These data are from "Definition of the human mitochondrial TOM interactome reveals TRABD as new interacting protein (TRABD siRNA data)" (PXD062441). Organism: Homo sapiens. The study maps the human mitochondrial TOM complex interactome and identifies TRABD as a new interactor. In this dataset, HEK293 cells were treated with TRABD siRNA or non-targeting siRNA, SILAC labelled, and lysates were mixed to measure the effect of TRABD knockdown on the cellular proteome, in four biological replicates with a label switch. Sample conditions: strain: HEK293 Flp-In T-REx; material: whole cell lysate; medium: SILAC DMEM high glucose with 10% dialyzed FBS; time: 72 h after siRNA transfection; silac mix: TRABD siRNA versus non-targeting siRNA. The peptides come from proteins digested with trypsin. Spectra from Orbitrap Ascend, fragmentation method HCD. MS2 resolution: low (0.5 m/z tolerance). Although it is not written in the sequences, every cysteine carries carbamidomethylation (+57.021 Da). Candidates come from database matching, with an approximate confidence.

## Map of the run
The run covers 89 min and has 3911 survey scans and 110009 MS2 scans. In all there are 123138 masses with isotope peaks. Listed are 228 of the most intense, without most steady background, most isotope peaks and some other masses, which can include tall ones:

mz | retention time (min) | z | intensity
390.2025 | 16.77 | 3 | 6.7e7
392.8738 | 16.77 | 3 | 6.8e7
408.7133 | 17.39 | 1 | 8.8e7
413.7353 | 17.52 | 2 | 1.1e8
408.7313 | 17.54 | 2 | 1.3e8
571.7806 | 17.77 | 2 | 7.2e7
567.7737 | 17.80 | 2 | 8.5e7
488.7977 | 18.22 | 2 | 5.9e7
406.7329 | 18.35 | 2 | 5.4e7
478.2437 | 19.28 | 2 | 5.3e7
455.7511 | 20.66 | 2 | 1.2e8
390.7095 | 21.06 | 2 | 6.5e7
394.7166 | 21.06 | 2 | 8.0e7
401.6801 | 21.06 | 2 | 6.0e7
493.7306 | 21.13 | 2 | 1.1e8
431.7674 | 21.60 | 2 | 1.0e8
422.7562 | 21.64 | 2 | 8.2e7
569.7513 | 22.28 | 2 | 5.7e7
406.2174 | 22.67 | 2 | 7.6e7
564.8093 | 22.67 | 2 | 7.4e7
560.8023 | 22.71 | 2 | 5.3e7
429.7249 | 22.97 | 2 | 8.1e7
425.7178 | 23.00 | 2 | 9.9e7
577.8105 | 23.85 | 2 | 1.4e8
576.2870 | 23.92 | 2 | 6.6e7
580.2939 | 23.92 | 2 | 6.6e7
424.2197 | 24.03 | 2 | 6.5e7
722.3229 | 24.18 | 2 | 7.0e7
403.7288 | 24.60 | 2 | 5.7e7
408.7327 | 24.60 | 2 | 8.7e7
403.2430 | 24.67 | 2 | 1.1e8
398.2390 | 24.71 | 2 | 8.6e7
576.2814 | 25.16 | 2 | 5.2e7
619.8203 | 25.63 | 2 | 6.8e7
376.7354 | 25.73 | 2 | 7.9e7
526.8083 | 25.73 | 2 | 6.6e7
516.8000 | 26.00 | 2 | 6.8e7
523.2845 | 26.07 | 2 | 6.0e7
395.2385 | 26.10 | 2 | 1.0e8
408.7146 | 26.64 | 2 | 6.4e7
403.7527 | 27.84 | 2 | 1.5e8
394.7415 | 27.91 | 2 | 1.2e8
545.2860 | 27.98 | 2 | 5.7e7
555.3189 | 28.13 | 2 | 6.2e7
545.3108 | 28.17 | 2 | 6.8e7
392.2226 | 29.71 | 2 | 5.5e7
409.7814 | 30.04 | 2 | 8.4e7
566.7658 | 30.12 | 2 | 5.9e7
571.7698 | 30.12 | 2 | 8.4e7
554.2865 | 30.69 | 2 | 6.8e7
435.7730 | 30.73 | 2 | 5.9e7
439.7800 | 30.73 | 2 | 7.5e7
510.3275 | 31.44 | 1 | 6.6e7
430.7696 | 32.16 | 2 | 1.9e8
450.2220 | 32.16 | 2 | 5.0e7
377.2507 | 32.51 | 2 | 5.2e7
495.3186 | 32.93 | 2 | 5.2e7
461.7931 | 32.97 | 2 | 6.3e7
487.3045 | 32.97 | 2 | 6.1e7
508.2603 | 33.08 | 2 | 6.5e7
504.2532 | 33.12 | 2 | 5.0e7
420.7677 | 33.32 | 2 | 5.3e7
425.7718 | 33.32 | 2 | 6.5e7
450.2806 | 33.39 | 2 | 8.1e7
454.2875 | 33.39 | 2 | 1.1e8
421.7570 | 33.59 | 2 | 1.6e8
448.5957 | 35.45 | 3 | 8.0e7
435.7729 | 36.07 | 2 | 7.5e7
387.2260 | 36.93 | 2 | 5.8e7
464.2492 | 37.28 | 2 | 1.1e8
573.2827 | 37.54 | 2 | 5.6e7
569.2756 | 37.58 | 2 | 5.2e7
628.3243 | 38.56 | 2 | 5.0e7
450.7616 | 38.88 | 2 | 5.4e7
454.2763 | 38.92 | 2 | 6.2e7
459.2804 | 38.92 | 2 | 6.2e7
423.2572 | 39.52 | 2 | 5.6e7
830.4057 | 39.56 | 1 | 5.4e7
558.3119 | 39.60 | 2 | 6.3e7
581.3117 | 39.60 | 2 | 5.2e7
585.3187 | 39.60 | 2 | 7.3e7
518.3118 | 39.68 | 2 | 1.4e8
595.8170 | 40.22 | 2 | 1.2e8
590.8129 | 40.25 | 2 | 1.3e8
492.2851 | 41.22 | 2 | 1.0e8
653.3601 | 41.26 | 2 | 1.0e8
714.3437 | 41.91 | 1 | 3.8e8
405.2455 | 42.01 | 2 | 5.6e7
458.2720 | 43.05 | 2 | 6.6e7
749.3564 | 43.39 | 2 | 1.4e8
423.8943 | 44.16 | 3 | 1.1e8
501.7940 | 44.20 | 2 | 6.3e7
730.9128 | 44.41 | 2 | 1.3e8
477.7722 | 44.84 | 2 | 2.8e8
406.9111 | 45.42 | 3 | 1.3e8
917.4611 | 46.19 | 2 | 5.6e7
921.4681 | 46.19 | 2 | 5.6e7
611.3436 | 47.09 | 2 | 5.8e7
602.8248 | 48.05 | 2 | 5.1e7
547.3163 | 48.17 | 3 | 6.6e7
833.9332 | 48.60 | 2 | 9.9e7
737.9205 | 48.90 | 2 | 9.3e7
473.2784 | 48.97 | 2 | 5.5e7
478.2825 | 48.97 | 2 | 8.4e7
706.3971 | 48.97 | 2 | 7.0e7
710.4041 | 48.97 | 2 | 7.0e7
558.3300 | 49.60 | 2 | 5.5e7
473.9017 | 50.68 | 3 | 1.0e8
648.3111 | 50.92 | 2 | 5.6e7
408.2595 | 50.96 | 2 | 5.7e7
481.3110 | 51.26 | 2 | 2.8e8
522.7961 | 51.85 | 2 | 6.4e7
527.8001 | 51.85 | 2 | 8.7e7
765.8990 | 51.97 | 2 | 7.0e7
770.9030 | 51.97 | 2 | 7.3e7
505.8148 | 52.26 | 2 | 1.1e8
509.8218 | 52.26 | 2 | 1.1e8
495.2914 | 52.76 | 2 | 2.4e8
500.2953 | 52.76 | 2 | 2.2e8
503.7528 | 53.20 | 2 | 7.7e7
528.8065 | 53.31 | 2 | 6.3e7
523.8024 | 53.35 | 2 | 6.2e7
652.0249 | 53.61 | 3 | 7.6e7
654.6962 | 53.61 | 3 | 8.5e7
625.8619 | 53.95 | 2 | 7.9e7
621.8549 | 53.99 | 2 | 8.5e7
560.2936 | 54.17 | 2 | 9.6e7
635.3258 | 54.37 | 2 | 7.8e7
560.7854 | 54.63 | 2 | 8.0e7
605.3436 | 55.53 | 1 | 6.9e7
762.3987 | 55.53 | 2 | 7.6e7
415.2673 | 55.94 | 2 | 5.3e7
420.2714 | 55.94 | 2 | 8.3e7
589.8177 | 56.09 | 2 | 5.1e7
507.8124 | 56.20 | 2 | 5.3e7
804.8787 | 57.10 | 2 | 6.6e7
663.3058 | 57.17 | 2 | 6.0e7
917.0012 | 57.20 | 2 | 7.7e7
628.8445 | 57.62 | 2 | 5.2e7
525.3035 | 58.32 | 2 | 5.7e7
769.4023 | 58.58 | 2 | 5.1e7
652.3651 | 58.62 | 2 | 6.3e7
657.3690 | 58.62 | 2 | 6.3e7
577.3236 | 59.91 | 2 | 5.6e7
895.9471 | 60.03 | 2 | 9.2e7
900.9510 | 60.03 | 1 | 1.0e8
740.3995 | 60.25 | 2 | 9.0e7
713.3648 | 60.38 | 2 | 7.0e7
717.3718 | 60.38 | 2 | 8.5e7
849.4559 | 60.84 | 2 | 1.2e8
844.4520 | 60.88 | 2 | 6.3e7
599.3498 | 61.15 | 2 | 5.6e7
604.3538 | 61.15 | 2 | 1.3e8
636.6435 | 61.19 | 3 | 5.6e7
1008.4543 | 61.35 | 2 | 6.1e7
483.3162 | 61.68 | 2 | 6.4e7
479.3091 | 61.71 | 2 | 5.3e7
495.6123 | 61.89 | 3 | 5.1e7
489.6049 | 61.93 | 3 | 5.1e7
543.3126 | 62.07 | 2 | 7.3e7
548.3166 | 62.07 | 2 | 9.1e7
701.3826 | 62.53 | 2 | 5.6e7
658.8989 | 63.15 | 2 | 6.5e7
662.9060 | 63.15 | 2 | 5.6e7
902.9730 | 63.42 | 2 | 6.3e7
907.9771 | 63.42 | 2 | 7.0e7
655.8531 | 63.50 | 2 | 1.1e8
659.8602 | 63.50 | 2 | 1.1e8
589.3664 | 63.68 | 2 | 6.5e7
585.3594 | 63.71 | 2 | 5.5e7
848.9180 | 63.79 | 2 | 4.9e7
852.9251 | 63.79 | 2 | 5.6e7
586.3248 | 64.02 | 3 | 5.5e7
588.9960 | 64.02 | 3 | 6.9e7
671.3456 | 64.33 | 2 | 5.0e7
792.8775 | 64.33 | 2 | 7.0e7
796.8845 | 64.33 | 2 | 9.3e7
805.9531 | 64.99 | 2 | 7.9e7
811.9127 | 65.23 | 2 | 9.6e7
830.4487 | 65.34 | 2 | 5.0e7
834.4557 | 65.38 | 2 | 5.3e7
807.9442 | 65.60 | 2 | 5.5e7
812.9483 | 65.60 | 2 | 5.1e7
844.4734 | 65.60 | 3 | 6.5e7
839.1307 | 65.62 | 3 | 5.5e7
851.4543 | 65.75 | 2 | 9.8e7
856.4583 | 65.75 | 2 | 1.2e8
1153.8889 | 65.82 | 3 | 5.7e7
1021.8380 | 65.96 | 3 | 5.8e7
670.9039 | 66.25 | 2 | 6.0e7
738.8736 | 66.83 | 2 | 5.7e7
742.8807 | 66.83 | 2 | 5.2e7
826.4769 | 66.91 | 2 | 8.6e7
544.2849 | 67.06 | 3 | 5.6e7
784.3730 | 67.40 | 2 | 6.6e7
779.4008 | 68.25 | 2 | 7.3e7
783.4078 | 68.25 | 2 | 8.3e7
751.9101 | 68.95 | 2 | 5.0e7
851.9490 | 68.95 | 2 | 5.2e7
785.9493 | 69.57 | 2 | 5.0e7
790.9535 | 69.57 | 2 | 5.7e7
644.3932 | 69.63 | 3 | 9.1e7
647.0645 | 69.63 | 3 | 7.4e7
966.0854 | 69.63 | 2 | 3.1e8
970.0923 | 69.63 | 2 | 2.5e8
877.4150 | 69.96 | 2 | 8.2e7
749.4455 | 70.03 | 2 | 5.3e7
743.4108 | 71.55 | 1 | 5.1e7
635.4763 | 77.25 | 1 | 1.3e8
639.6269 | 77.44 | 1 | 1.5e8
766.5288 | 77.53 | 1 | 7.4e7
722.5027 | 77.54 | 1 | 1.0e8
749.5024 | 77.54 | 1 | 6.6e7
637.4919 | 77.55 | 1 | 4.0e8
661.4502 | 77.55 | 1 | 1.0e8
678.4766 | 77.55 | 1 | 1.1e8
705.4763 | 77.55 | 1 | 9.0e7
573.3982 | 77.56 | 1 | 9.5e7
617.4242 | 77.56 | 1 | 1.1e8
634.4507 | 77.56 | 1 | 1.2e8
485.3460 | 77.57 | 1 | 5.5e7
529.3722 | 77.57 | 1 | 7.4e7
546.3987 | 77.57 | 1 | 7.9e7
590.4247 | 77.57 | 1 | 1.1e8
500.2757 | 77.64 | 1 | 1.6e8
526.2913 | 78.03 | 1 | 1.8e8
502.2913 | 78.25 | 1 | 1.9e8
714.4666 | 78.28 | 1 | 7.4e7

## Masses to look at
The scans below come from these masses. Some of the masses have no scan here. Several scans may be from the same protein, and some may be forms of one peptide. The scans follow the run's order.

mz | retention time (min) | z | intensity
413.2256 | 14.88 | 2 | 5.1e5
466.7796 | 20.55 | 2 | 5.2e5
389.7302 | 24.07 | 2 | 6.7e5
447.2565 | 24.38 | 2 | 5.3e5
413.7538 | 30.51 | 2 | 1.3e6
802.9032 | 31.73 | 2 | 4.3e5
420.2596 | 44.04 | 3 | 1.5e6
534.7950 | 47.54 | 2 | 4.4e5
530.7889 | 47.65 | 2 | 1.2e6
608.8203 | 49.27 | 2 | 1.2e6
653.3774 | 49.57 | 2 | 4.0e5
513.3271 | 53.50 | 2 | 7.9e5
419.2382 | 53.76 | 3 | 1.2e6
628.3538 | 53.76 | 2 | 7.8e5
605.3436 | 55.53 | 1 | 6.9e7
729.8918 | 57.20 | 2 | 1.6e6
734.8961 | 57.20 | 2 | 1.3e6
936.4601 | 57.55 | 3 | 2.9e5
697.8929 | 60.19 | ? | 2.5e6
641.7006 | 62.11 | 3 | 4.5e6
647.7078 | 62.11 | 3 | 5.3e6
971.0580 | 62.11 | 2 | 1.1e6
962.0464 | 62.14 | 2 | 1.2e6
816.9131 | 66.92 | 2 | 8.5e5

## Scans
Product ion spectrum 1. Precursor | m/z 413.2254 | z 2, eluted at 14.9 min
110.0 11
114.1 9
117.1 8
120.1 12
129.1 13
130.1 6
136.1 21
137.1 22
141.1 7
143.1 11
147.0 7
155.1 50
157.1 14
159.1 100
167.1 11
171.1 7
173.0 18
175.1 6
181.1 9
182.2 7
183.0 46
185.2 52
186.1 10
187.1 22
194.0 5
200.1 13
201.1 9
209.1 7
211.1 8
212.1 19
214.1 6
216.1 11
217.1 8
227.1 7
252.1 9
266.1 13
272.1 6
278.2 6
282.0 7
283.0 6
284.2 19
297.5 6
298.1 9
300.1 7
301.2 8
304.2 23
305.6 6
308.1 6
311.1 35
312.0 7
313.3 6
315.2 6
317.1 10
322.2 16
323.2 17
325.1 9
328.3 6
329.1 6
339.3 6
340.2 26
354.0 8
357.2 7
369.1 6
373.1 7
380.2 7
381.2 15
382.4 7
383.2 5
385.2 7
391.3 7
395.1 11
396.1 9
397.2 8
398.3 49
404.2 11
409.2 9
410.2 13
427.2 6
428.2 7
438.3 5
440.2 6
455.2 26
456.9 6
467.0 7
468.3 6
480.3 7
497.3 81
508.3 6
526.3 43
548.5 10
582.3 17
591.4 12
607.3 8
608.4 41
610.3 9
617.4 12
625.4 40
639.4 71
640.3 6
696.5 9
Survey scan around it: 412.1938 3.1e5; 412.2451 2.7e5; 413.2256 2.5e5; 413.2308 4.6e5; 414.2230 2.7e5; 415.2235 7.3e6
Sequence: EAQVNVR(+10)
Certainty: 99%
From: Thyroid hormone receptor-associated protein 3 (THRAP3, Q9Y2W1)
Fragment assignments: 185.2 is y1, 284.2 is y2, 398.3 is y3, 497.3 is y4, 625.4 is y5, 696.5 is y6, 201.1 is b2, 329.1 is b3, 428.2 is b4, 380.2 is y3-H2O, 381.2 is y3-NH3, 480.3 is y4-NH3, 183.0 is b2-H2O, 311.1 is b3-H2O, 410.2 is b4-H2O, 301.2 is a3, 404.2 is prec-H2O^2+

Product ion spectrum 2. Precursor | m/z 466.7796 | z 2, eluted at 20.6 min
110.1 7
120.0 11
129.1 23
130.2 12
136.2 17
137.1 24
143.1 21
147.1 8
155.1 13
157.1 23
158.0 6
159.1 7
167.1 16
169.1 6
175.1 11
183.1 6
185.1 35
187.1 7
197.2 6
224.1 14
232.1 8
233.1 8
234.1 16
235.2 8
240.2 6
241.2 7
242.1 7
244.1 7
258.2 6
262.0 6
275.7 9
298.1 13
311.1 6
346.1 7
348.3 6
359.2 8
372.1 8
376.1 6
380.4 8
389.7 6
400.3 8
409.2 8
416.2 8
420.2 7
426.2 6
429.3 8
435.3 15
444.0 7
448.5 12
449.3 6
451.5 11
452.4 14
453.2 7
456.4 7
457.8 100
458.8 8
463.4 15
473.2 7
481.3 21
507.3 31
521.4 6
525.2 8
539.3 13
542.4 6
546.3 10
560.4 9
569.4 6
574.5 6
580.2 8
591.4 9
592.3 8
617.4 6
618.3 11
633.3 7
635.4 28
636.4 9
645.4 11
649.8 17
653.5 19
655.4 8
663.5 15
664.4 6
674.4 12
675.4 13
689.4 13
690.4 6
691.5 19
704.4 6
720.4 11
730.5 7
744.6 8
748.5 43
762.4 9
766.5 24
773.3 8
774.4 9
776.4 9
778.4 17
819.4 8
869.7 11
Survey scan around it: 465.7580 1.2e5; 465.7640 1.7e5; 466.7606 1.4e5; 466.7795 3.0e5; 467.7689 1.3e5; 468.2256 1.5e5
Sequence: R(+10)LNSPIGR(+10)
Certainty: 99%
From: DNA-directed RNA polymerase II subunit RPB2 (POLR2B, P30876)
Fragment assignments: 185.1 is y1, 452.4 is y4, 539.3 is y5, 653.5 is y6, 766.5 is y7, 481.3 is b4, 691.5 is b6, 748.5 is b7, 224.1 is y2-H2O, 435.3 is y4-NH3, 521.4 is y5-H2O, 635.4 is y6-H2O, 463.4 is b4-H2O, 560.4 is b5-H2O, 730.5 is b7-H2O, 663.5 is a6, 457.8 is prec-H2O^2+

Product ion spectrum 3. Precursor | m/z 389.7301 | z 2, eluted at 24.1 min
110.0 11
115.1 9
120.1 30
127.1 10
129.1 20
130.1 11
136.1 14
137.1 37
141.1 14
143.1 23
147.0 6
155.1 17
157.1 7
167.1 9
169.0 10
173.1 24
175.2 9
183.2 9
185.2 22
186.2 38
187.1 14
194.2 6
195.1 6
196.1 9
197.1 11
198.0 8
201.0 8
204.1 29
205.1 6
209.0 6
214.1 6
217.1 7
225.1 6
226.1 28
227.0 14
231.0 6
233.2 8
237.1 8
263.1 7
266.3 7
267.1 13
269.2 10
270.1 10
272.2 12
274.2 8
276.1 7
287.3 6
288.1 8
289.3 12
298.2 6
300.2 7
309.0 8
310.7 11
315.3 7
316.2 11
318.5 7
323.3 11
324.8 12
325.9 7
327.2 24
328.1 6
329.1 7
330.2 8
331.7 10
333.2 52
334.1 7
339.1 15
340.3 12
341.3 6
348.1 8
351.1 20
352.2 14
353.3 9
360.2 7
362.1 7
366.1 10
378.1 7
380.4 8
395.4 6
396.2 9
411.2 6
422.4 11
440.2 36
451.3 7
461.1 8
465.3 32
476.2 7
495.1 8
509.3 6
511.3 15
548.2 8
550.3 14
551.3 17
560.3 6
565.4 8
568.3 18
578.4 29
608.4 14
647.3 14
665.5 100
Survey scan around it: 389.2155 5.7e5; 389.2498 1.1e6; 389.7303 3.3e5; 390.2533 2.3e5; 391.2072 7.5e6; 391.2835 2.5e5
Sequence: IPQIGDK(+8)
Certainty: 99%
From: DNA-directed RNA polymerase II subunit RPB2 (POLR2B, P30876)
Fragment assignments: 155.1 is y1, 270.1 is y2, 327.2 is y3, 440.2 is y4, 568.3 is y5, 665.5 is y6, 333.2 is y6^2+, 339.1 is b3, 509.3 is b5, 137.1 is y1-H2O, 550.3 is y5-H2O, 551.3 is y5-NH3, 647.3 is y6-H2O, 183.2 is a2

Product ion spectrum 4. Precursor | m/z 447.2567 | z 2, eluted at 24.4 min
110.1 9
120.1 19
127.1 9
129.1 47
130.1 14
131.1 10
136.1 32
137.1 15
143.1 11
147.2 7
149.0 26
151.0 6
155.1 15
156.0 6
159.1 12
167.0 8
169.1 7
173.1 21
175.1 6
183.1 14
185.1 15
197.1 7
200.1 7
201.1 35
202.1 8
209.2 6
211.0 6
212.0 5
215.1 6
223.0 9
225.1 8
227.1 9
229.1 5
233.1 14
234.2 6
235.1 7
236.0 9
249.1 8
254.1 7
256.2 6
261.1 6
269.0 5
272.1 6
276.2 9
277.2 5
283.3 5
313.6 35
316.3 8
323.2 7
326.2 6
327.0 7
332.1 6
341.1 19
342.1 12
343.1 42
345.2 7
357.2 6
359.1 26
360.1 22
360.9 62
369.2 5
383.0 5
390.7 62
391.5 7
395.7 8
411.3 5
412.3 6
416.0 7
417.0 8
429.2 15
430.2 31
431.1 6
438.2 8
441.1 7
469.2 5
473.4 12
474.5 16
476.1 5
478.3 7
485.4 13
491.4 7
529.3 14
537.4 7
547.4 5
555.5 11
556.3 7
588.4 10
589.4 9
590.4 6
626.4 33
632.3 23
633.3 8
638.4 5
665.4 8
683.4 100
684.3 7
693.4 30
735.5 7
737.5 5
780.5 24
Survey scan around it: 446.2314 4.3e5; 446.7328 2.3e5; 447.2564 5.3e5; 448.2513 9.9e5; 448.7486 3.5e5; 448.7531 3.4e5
Sequence: LPGPVSSAR(+10)
Certainty: 99%
From: UPF0488 protein C8orf33 (C8orf33, Q9H7E9)
Fragment assignments: 185.1 is y1, 256.2 is y2, 343.1 is y3, 430.2 is y4, 529.3 is y5, 626.4 is y6, 313.6 is y6^2+, 683.4 is y7, 780.5 is y8, 390.7 is y8^2+, 638.4 is b7, 326.2 is y3-NH3, 412.3 is y4-H2O, 665.4 is y7-H2O, 183.1 is a2, 438.2 is prec-H2O^2+, 431.1 is y4 iso1, 684.3 is y7 iso1

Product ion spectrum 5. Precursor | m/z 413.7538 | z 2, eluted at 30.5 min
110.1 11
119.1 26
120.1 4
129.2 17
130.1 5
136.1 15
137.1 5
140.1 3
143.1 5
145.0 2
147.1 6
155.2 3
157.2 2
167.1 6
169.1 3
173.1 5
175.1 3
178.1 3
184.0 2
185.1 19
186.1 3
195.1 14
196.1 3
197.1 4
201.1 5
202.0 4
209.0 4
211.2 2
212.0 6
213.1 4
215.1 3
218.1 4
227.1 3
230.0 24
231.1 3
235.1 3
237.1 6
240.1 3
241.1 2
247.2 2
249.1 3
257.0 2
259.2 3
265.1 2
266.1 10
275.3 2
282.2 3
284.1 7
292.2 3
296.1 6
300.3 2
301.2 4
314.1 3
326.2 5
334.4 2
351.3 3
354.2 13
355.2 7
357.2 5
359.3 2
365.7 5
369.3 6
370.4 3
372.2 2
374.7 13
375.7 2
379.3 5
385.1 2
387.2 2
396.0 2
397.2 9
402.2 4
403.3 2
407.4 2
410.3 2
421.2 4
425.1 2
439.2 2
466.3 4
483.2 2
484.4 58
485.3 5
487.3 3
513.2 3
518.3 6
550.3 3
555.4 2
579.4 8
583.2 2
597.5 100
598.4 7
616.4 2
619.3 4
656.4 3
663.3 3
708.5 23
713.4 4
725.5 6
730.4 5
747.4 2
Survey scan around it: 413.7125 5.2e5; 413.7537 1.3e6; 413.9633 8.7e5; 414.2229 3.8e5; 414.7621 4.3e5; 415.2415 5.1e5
Sequence: TQISLVR(+10)
Certainty: 99%
From: DNA-directed RNA polymerase II subunit RPB2 (POLR2B, P30876)
Fragment assignments: 185.1 is y1, 284.1 is y2, 397.2 is y3, 484.4 is y4, 597.5 is y5, 725.5 is y6, 230.0 is b2, 266.1 is y2-H2O, 579.4 is y5-H2O, 708.5 is y6-NH3, 354.2 is y6-H2O^2+, 326.2 is b3-NH3, 485.3 is y4 iso1, 598.4 is y5 iso1

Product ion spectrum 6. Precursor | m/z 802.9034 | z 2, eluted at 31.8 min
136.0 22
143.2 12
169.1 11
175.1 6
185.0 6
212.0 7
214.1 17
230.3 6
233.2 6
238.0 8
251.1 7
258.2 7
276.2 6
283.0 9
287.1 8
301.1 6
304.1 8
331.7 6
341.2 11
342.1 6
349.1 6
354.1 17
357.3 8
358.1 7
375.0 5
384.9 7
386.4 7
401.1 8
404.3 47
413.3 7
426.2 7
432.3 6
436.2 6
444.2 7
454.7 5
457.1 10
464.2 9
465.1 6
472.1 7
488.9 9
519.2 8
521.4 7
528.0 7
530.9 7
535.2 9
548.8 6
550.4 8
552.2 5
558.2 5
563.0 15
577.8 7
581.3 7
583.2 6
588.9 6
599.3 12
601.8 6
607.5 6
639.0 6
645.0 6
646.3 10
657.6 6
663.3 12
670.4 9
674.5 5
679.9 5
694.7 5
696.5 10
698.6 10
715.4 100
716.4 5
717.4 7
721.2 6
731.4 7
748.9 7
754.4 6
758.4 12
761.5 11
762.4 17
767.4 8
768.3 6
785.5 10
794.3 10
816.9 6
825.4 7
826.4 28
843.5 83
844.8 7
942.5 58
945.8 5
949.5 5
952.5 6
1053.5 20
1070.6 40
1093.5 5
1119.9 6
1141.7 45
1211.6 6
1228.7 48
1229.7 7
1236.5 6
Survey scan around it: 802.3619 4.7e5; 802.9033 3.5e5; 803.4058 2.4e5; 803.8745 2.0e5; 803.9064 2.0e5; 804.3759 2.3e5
Sequence: AAAYSAQVQPVDGATR
Certainty: 99%
From: UPF0488 protein C8orf33 (C8orf33, Q9H7E9)
Fragment assignments: 276.2 is y2, 404.3 is y4, 519.2 is y5, 715.4 is y7, 843.5 is y8, 942.5 is y9, 1070.6 is y10, 1141.7 is y11, 1228.7 is y12, 696.5 is y13^2+, 767.4 is y15^2+, 143.2 is b2, 214.1 is b3, 464.2 is b5, 535.2 is b6, 663.3 is b7, 762.4 is b8, 258.2 is y2-H2O, 386.4 is y4-H2O, 825.4 is y8-H2O, 826.4 is y8-NH3, 1053.5 is y10-NH3, 1211.6 is y12-NH3, 758.4 is y15-H2O^2+, 646.3 is b7-NH3, 136.0 is immonium Y, 716.4 is y7 iso1, 1229.7 is y12 iso1

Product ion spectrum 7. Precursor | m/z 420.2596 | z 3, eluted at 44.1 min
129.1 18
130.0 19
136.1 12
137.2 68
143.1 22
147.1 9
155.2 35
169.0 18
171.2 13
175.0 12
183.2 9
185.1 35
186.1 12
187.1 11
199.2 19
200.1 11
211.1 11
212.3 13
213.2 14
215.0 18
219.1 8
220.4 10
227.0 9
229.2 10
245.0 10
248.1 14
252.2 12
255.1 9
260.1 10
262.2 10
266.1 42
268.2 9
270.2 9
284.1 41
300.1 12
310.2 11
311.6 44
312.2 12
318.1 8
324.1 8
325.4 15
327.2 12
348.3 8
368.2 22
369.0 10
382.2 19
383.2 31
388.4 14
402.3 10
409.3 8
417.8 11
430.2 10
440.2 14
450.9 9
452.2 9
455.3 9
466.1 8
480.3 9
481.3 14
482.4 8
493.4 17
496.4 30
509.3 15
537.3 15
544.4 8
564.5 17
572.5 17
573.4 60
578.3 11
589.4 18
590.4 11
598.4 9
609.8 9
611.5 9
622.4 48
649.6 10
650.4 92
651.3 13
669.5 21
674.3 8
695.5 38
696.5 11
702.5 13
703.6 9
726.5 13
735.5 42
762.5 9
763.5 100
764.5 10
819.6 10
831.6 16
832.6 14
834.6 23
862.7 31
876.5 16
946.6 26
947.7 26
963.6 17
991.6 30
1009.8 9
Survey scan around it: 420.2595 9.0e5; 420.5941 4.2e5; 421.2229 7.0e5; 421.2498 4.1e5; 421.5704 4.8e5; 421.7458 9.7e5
Sequence: ICR(+10)PLLIVEK(+8)
Certainty: 99%
From: DNA-directed RNA polymerase II subunit RPB2 (POLR2B, P30876)
Fragment assignments: 155.2 is y1, 284.1 is y2, 383.2 is y3, 496.4 is y4, 819.6 is y7, 493.4 is y8^2+, 573.4 is y9^2+, 440.2 is b3, 537.3 is b4, 650.4 is b5, 763.5 is b6, 382.2 is b6^2+, 876.5 is b7, 137.2 is y1-H2O, 651.3 is b5 iso1, 764.5 is b6 iso1

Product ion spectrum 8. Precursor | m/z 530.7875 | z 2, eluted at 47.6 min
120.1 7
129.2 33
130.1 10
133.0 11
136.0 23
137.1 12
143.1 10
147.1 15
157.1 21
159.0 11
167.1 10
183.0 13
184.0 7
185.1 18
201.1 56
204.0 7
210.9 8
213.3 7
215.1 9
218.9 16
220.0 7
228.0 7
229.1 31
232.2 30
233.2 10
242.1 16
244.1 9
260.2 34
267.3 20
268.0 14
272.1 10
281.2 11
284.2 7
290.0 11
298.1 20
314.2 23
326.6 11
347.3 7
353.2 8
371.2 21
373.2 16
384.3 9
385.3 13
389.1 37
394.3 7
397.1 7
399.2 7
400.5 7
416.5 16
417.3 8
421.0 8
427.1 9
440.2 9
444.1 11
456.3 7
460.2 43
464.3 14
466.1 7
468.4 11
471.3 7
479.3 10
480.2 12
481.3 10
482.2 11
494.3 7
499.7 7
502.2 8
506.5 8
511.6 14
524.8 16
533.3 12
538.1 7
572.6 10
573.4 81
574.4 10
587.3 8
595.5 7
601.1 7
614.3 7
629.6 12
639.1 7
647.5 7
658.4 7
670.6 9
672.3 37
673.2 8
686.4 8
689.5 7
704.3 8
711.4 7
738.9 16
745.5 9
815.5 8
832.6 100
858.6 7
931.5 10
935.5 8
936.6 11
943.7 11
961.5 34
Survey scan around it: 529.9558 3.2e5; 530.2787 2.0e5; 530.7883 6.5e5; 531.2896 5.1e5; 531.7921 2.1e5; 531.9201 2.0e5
Sequence: VECVLAELK
Certainty: 99%
From: Ribosomal biogenesis protein LAS1L (LAS1L, Q9Y4W2)
Fragment assignments: 147.1 is y1, 260.2 is y2, 460.2 is y4, 573.4 is y5, 832.6 is y7, 961.5 is y8, 229.1 is b2, 129.2 is y1-H2O, 815.5 is y7-NH3, 371.2 is b3-H2O, 201.1 is a2, 389.1 is b3 or y3, 672.3 is y6 or b6, 574.4 is y5 iso1

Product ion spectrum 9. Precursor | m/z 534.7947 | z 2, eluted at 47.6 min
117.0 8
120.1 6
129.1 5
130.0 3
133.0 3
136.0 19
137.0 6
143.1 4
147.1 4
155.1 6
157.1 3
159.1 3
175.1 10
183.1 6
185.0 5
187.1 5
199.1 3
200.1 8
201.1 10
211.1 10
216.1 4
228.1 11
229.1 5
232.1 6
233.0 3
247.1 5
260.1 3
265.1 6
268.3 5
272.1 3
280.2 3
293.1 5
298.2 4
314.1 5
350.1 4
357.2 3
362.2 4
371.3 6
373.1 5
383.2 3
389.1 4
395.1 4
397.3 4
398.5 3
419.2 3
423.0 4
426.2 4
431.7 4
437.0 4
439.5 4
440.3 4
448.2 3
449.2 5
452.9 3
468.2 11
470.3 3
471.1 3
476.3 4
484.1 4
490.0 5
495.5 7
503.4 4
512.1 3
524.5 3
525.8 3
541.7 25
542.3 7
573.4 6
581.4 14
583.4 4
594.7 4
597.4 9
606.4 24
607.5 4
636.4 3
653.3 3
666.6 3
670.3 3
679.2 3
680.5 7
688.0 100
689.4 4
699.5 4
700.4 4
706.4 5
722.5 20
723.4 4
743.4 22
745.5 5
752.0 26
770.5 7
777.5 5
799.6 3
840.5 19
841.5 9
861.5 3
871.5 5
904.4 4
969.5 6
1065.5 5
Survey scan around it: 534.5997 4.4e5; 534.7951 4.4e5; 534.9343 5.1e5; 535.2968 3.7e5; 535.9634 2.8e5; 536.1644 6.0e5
Compared with scan 8, this peptide measures about 8.01 Da heavier. Shifted by that mass: scan 8's y1 to 155.1, y2 to 268.3, y4 to 468.2, y5 to 581.4, y7 to 840.5.
Sequence: VECVLAELK(+8)
Certainty: 90%
From: Ribosomal biogenesis protein LAS1L (LAS1L, Q9Y4W2)
Fragment assignments: 155.1 is y1, 268.3 is y2, 397.3 is y3, 468.2 is y4, 581.4 is y5, 680.5 is y6, 840.5 is y7, 969.5 is y8, 389.1 is b3, 211.1 is b2-H2O, 470.3 is b4-H2O, 583.4 is b5-H2O, 201.1 is a2, 841.5 is y7 iso1

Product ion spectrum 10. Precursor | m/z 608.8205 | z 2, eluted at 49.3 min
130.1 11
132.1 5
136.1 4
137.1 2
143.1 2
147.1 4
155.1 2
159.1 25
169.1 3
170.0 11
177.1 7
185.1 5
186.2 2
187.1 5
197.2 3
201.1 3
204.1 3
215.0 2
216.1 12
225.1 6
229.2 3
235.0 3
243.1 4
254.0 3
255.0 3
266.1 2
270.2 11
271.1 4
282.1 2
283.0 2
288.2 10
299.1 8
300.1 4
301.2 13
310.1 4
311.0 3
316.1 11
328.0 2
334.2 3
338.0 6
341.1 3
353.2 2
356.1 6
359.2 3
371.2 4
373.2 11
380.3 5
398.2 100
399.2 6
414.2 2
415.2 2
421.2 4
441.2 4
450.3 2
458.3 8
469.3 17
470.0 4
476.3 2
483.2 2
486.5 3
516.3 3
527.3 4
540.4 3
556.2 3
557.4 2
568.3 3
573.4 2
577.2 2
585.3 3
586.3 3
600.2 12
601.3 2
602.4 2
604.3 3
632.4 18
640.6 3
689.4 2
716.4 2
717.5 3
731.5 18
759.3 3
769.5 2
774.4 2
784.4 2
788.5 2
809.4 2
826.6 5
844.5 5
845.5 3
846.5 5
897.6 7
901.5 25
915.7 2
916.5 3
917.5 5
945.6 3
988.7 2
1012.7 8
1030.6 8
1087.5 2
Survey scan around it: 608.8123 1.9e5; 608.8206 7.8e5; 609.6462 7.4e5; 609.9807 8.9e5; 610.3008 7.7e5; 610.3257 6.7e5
Sequence: WEGLVYAPPGK
Certainty: 99%
From: Thyroid hormone receptor-associated protein 3 (THRAP3, Q9Y2W1)
Fragment assignments: 147.1 is y1, 204.1 is y2, 301.2 is y3, 398.2 is y4, 469.3 is y5, 632.4 is y6, 731.5 is y7, 844.5 is y8, 901.5 is y9, 1030.6 is y10, 316.1 is b2, 373.2 is b3, 585.3 is b5, 916.5 is b8, 130.1 is y1-NH3, 187.1 is y2-NH3, 380.3 is y4-H2O, 288.2 is a2, 458.3 is a4, 136.1 is immonium Y, 399.2 is y4 iso1, 845.5 is y8 iso1

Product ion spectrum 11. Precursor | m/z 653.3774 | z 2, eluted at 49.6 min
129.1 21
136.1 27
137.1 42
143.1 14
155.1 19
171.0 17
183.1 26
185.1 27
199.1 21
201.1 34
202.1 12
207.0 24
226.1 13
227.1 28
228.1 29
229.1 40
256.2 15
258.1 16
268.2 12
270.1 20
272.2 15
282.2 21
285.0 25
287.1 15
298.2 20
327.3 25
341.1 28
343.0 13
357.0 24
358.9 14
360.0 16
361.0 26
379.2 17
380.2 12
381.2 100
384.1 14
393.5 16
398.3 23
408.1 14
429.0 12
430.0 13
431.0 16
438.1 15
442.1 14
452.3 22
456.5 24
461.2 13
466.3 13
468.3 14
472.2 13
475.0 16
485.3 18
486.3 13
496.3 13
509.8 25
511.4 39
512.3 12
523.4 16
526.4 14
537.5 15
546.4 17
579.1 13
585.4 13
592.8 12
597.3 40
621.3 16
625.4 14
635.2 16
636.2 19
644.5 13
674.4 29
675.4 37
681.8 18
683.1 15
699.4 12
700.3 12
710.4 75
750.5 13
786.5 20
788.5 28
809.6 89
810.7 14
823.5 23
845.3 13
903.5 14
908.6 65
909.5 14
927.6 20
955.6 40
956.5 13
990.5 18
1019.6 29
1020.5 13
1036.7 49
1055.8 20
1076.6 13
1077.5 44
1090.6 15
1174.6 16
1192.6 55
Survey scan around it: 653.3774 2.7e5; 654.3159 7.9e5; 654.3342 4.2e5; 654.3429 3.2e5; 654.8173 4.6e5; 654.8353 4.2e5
Sequence: LGVQVVITDPEK(+8)
Certainty: 99%
From: T-complex protein 1 subunit alpha (TCP1, P17987)
Fragment assignments: 155.1 is y1, 381.2 is y3, 496.3 is y4, 597.3 is y5, 710.4 is y6, 809.6 is y7, 908.6 is y8, 1036.7 is y9, 1192.6 is y11, 171.0 is b2, 270.1 is b3, 398.3 is b4, 137.1 is y1-H2O, 143.1 is a2, 644.5 is prec-H2O^2+, 909.5 is y8 iso1

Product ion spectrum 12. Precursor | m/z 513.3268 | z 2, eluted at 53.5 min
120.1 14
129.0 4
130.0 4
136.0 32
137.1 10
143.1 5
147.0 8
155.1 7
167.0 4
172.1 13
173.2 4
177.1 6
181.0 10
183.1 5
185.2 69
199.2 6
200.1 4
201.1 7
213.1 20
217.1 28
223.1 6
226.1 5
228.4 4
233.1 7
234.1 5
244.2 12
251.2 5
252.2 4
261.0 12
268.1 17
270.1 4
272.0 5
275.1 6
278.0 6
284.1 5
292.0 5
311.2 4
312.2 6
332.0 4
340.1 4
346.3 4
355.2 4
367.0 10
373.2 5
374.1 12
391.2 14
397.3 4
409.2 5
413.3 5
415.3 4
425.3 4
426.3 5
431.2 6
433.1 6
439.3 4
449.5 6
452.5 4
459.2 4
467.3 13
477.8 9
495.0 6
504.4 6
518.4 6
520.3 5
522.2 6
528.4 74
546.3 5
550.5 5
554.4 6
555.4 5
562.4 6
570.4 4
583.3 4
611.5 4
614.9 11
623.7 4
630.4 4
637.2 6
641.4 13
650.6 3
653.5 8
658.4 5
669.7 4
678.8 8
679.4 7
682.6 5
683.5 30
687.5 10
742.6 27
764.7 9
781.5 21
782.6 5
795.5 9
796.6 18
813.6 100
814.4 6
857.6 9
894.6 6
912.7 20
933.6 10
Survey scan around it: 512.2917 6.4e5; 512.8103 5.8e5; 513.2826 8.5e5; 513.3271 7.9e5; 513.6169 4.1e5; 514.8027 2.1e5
Sequence: IVATLPYIK(+8)
Certainty: 99%
From: DNA-directed RNA polymerase II subunit RPB2 (POLR2B, P30876)
Fragment assignments: 155.1 is y1, 268.1 is y2, 431.2 is y3, 528.4 is y4, 641.4 is y5, 742.6 is y6, 813.6 is y7, 912.7 is y8, 213.1 is b2, 284.1 is b3, 251.2 is y2-NH3, 413.3 is y3-H2O, 795.5 is y7-H2O, 894.6 is y8-H2O, 185.2 is a2, 136.0 is immonium Y, 814.4 is y7 iso1

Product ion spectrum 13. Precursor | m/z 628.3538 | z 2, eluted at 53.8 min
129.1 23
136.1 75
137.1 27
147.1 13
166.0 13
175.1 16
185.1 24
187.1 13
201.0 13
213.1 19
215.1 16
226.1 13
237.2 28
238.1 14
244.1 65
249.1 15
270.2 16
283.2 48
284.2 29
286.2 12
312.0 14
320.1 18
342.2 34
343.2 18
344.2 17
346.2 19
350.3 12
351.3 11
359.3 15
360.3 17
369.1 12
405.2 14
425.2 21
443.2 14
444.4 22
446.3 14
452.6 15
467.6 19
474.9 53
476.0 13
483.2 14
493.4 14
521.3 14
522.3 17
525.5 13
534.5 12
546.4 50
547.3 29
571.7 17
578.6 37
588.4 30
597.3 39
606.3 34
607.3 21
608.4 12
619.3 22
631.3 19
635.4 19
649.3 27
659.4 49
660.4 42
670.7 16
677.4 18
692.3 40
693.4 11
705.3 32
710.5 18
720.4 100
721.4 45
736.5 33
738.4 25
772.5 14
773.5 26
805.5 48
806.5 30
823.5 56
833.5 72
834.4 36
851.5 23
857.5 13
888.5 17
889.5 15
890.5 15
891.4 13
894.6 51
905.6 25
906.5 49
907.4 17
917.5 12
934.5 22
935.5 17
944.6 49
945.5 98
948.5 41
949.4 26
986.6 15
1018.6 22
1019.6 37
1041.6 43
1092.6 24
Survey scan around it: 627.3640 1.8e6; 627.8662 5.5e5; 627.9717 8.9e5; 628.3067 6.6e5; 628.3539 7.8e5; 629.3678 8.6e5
Sequence: LTFASTLSHLR(+10)
Certainty: 90%
From: DNA-directed RNA polymerase II subunit RPB2 (POLR2B, P30876)
Fragment assignments: 185.1 is y1, 522.3 is y4, 635.4 is y5, 736.5 is y6, 823.5 is y7, 894.6 is y8, 1041.6 is y9, 215.1 is b2, 187.1 is a2, 405.2 is a4, 619.3 is prec-H2O^2+

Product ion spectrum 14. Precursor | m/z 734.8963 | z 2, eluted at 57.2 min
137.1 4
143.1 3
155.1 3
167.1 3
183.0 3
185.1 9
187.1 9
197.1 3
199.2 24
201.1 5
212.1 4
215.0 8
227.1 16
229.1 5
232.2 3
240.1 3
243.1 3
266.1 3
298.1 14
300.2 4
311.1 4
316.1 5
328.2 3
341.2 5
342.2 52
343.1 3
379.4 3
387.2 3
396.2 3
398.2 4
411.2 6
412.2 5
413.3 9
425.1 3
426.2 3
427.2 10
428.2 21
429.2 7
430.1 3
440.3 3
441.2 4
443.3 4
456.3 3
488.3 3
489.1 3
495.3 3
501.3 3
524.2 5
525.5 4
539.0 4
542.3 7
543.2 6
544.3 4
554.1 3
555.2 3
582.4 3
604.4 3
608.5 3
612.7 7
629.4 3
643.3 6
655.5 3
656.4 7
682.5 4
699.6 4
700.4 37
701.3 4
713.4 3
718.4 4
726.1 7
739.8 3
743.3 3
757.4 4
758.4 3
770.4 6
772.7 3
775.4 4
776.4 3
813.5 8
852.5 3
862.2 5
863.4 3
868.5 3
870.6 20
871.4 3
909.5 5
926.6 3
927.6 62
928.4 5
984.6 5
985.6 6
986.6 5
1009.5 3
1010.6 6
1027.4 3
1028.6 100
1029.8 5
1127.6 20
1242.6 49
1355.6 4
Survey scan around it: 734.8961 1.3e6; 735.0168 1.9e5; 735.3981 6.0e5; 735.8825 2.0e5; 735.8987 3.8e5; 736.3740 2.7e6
Sequence: LLDVTGGLGTDELR(+10)
Certainty: 99%
From: Ribosomal biogenesis protein LAS1L (LAS1L, Q9Y4W2)
Fragment assignments: 185.1 is y1, 298.1 is y2, 427.2 is y3, 643.3 is y5, 700.4 is y6, 813.5 is y7, 870.6 is y8, 1028.6 is y10, 1127.6 is y11, 1242.6 is y12, 227.1 is b2, 342.2 is b3, 441.2 is b4, 656.4 is b7, 852.5 is y8-H2O, 1010.6 is y10-H2O, 199.2 is a2, 413.3 is a4, 927.6 is y9 or b10, 701.3 is y6 iso1, 871.4 is y8 iso1

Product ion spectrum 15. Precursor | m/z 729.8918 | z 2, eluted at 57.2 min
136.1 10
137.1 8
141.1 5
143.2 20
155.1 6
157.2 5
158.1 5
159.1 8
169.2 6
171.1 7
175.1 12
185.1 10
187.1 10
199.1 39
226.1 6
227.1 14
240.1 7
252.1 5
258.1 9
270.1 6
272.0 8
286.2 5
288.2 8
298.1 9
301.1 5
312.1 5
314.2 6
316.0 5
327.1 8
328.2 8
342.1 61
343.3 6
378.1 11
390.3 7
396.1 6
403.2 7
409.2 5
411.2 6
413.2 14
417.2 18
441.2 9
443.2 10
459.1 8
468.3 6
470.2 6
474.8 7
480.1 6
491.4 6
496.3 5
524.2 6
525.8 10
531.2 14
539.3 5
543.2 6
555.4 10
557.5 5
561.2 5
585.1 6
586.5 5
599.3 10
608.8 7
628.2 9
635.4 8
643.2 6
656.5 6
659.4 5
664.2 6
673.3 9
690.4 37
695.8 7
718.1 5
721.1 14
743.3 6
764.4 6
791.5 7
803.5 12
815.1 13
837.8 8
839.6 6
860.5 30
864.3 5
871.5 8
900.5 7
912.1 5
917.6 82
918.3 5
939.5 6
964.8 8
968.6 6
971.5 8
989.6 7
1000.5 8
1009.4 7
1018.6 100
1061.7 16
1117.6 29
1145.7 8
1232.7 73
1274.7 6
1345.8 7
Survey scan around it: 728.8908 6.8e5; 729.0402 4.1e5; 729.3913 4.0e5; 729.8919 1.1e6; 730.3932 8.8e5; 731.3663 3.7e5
Compared with scan 14, the neutral mass is about 10.01 Da lighter. Shared peaks include that scan's b2, b3 and b7. Moved by the same mass: that scan's y1 to 175.1, y2 to 288.2, y3 to 417.2, y6 to 690.4, y7 to 803.5.
Sequence: LLDVTGGLGTDELR
Certainty: 99%
From: Ribosomal biogenesis protein LAS1L (LAS1L, Q9Y4W2)
Fragment assignments: 175.1 is y1, 288.2 is y2, 417.2 is y3, 690.4 is y6, 803.5 is y7, 860.5 is y8, 917.6 is y9, 1018.6 is y10, 1117.6 is y11, 1232.7 is y12, 1345.8 is y13, 227.1 is b2, 342.1 is b3, 599.3 is b6, 656.5 is b7, 157.2 is y1-H2O, 158.1 is y1-NH3, 270.1 is y2-H2O, 900.5 is y9-NH3, 1000.5 is y10-H2O, 199.1 is a2, 314.2 is a3, 673.3 is y6-NH3 or y13^2+, 721.1 is prec-H2O^2+

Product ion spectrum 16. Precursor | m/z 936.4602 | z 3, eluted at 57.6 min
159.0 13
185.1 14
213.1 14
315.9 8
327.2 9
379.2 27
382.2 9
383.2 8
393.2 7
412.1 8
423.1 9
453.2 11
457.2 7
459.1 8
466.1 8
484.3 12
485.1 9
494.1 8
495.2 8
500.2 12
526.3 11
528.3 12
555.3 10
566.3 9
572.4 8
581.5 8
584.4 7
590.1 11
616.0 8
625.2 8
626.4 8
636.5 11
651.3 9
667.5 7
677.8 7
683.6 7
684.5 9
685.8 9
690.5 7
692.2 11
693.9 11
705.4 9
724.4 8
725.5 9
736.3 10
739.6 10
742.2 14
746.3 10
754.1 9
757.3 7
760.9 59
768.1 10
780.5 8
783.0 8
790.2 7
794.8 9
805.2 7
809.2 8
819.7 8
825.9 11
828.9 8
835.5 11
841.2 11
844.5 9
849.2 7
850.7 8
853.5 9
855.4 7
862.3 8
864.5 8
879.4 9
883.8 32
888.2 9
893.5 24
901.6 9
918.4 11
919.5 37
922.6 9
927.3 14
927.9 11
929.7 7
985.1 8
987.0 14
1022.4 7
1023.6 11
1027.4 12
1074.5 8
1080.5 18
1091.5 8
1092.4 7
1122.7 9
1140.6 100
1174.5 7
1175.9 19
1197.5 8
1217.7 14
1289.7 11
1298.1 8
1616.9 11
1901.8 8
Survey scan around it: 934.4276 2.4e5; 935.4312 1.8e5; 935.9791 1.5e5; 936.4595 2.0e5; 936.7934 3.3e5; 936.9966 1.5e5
Sequence: IVEDAPPIDLQAEAQHASGEVEEPPR(+10)
Certainty: 99%
From: DNA-directed RNA polymerase II subunit RPB2 (POLR2B, P30876)
Fragment assignments: 185.1 is y1, 379.2 is y3, 736.3 is y6, 922.6 is y8, 1080.5 is y10, 1217.7 is y11, 1616.9 is y15, 809.2 is y15^2+, 929.7 is y17^2+, 987.0 is y18^2+, 1140.6 is y21^2+, 760.9 is y21^3+, 1175.9 is y22^2+, 1298.1 is y24^2+, 213.1 is b2, 457.2 is b4, 528.3 is b5, 625.2 is b6, 835.5 is b8, 855.4 is b16-H2O^2+, 500.2 is a5

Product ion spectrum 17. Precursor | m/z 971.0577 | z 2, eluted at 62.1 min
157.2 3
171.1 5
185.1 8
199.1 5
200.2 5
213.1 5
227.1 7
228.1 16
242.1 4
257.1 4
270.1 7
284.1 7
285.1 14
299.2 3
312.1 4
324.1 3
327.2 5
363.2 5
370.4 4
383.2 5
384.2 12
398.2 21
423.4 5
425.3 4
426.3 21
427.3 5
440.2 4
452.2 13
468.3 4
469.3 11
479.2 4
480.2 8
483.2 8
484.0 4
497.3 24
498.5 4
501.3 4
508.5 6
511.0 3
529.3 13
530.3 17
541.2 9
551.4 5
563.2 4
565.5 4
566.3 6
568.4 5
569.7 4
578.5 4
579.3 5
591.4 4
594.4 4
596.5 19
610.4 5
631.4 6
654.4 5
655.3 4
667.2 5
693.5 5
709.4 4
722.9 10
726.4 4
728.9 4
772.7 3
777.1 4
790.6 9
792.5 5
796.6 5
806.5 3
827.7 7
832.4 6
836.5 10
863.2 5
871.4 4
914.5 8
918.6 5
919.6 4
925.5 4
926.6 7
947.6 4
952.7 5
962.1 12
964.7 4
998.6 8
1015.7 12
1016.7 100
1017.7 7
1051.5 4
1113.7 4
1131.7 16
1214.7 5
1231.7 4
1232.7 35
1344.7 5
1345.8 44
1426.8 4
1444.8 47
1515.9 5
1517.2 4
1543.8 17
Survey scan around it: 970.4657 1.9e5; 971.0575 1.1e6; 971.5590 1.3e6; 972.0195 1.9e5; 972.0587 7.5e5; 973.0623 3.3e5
Against scan 11, this peptide measures about 635.36 Da heavier. Shared peaks include scan 11's b2 and b4. Shifted by that mass: scan 11's y1 to 790.6 (y6 here), y3 to 1016.7 (y8 here), y4 to 1131.7 (y9 here), y5 to 1232.7 (y10 here), y6 to 1345.8 (y11 here).
Sequence: LGVQVVITDPEK(+8)LDQIR(+10)
Certainty: 99%
From: T-complex protein 1 subunit alpha (TCP1, P17987)
Fragment assignments: 185.1 is y1, 426.3 is y3, 541.2 is y4, 654.4 is y5, 790.6 is y6, 1016.7 is y8, 1131.7 is y9, 1232.7 is y10, 1345.8 is y11, 1444.8 is y12, 722.9 is y12^2+, 1543.8 is y13, 836.5 is y14^2+, 914.5 is y16^2+, 171.1 is b2, 398.2 is b4, 497.3 is b5, 596.5 is b6, 925.5 is b9, 1515.9 is b14, 998.6 is y8-H2O, 1113.7 is y9-H2O, 1214.7 is y10-H2O, 1426.8 is y12-H2O, 480.2 is b5-NH3, 578.5 is b6-H2O, 579.3 is b6-NH3, 792.5 is b8-H2O, 469.3 is a5, 568.4 is a6, 962.1 is prec-H2O^2+, 427.3 is y3 iso1, 1017.7 is y8 iso1

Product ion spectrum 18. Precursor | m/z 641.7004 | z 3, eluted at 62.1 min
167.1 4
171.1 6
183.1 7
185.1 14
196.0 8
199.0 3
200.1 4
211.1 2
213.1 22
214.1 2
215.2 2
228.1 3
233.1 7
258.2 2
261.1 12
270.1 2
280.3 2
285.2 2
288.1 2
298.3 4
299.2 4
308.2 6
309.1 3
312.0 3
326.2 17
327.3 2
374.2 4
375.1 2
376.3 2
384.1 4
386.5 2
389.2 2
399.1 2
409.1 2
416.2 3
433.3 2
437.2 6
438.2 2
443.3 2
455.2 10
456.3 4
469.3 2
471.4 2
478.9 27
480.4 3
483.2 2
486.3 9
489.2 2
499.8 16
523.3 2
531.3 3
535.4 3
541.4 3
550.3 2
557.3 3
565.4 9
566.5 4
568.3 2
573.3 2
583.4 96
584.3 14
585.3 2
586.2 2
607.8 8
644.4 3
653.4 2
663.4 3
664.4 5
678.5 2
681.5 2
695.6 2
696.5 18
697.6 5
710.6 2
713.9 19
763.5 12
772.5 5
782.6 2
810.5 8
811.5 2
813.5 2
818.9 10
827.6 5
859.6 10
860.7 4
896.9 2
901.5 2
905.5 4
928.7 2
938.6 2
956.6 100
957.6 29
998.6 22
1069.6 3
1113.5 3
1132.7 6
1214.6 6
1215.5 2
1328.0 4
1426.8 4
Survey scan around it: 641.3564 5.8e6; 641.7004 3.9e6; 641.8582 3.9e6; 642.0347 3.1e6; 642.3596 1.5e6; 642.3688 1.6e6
Against scan 17, the neutral mass is about 18.02 Da lighter. The peaks in common include that scan's b2. Moved by the same mass: that scan's y6 to 772.5, y8 to 998.6, y9 to 1113.5, y10 to 1214.6, y12 to 1426.8.
Sequence: LGVQVVITDPEKLDQIR
Certainty: 99%
From: T-complex protein 1 subunit alpha (TCP1, P17987)
Fragment assignments: 288.1 is y2, 416.2 is y3, 531.3 is y4, 644.4 is y5, 772.5 is y6, 998.6 is y8, 499.8 is y8^2+, 1113.5 is y9, 557.3 is y9^2+, 1214.6 is y10, 607.8 is y10^2+, 664.4 is y11^2+, 1426.8 is y12, 713.9 is y12^2+, 763.5 is y13^2+, 827.6 is y14^2+, 905.5 is y16^2+, 171.1 is b2, 810.5 is b8, 818.9 is b15^2+ or y14-H2O^2+, 811.5 is b8 iso1, 1215.5 is y10 iso1

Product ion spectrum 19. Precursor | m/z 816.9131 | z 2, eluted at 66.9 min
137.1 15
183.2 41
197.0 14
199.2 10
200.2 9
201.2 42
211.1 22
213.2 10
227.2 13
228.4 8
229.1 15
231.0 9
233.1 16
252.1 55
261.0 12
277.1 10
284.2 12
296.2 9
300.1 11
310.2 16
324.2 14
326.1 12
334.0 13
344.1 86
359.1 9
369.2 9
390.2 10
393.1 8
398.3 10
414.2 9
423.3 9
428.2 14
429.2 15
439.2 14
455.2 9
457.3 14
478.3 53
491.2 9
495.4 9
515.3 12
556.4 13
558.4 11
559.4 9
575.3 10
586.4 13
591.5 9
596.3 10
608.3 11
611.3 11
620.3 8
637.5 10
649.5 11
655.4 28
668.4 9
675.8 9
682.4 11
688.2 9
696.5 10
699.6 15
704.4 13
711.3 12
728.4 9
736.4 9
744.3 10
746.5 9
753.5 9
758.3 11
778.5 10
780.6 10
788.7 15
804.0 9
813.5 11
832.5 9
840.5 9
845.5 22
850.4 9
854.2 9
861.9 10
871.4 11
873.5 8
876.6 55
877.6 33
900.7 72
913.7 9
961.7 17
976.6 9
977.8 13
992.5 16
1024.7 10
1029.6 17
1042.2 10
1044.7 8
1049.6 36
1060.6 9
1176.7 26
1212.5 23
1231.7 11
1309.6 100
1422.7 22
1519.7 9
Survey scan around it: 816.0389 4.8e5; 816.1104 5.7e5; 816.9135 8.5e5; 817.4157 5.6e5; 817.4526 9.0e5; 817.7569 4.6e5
Sequence: LPLPYGFSAMQGWR(+10)
Certainty: 99%
From: Protein phosphatase 1G (PPM1G, O15355)
Fragment assignments: 428.2 is y3, 758.3 is y6, 845.5 is y7, 423.3 is y7^2+, 992.5 is y8, 1049.6 is y9, 1212.5 is y10, 1309.6 is y11, 655.4 is y11^2+, 1422.7 is y12, 1519.7 is y13, 211.1 is b2, 324.2 is b3, 183.2 is a2, 296.2 is a3, 556.4 is y4 or a5

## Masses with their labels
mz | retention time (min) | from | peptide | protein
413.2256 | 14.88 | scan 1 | EAQVNVR(+10) | THRAP3
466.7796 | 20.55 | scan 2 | R(+10)LNSPIGR(+10) | POLR2B
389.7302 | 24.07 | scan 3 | IPQIGDK(+8) | POLR2B
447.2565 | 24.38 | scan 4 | LPGPVSSAR(+10) | C8orf33
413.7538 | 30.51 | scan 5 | TQISLVR(+10) | POLR2B
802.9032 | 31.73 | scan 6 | AAAYSAQVQPVDGATR | C8orf33
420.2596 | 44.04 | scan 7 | ICR(+10)PLLIVEK(+8) | POLR2B
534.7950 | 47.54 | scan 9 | VECVLAELK(+8) | LAS1L
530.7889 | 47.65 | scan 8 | VECVLAELK | LAS1L
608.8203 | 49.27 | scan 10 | WEGLVYAPPGK | THRAP3
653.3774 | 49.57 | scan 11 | LGVQVVITDPEK(+8) | TCP1
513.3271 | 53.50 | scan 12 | IVATLPYIK(+8) | POLR2B
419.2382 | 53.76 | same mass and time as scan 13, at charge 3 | LTFASTLSHLR(+10) | POLR2B
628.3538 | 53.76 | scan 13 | LTFASTLSHLR(+10) | POLR2B
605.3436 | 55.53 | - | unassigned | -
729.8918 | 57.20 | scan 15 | LLDVTGGLGTDELR | LAS1L
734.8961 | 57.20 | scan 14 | LLDVTGGLGTDELR(+10) | LAS1L
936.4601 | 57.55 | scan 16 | IVEDAPPIDLQAEAQHASGEVEEPPR(+10) | POLR2B
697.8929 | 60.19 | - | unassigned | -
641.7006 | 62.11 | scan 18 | LGVQVVITDPEKLDQIR | TCP1
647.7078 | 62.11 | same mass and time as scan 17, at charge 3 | LGVQVVITDPEK(+8)LDQIR(+10) | TCP1
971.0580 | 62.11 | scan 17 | LGVQVVITDPEK(+8)LDQIR(+10) | TCP1
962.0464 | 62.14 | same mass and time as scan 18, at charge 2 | LGVQVVITDPEKLDQIR | TCP1
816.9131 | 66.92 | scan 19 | LPLPYGFSAMQGWR(+10) | PPM1G

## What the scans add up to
- Scans 1 and 10: 2 peptides of Thyroid hormone receptor-associated protein 3 (THRAP3, Q9Y2W1). These scans cover residues 471-481 and 566-572 of its 955 residues.
- Scans 2, 3, 5, 7, 12, 13 and 16: 7 peptides of DNA-directed RNA polymerase II subunit RPB2 (POLR2B, P30876). These scans cover residues 58-83, 256-264, 473-491, 621-630, 928-934 and 1144-1150 of its 1174 residues.
- Scans 4 and 6: 2 peptides of UPF0488 protein C8orf33 (C8orf33, Q9H7E9). These scans cover residues 28-36 and 183-198 of its 229 residues.
- Scans 8, 9, 14 and 15: 2 peptides of Ribosomal biogenesis protein LAS1L (LAS1L, Q9Y4W2). These scans cover residues 99-112 and 304-312 of its 734 residues.
- Scans 11, 17 and 18: 2 peptides of T-complex protein 1 subunit alpha (TCP1, P17987). These scans cover residues 248-264 of its 556 residues.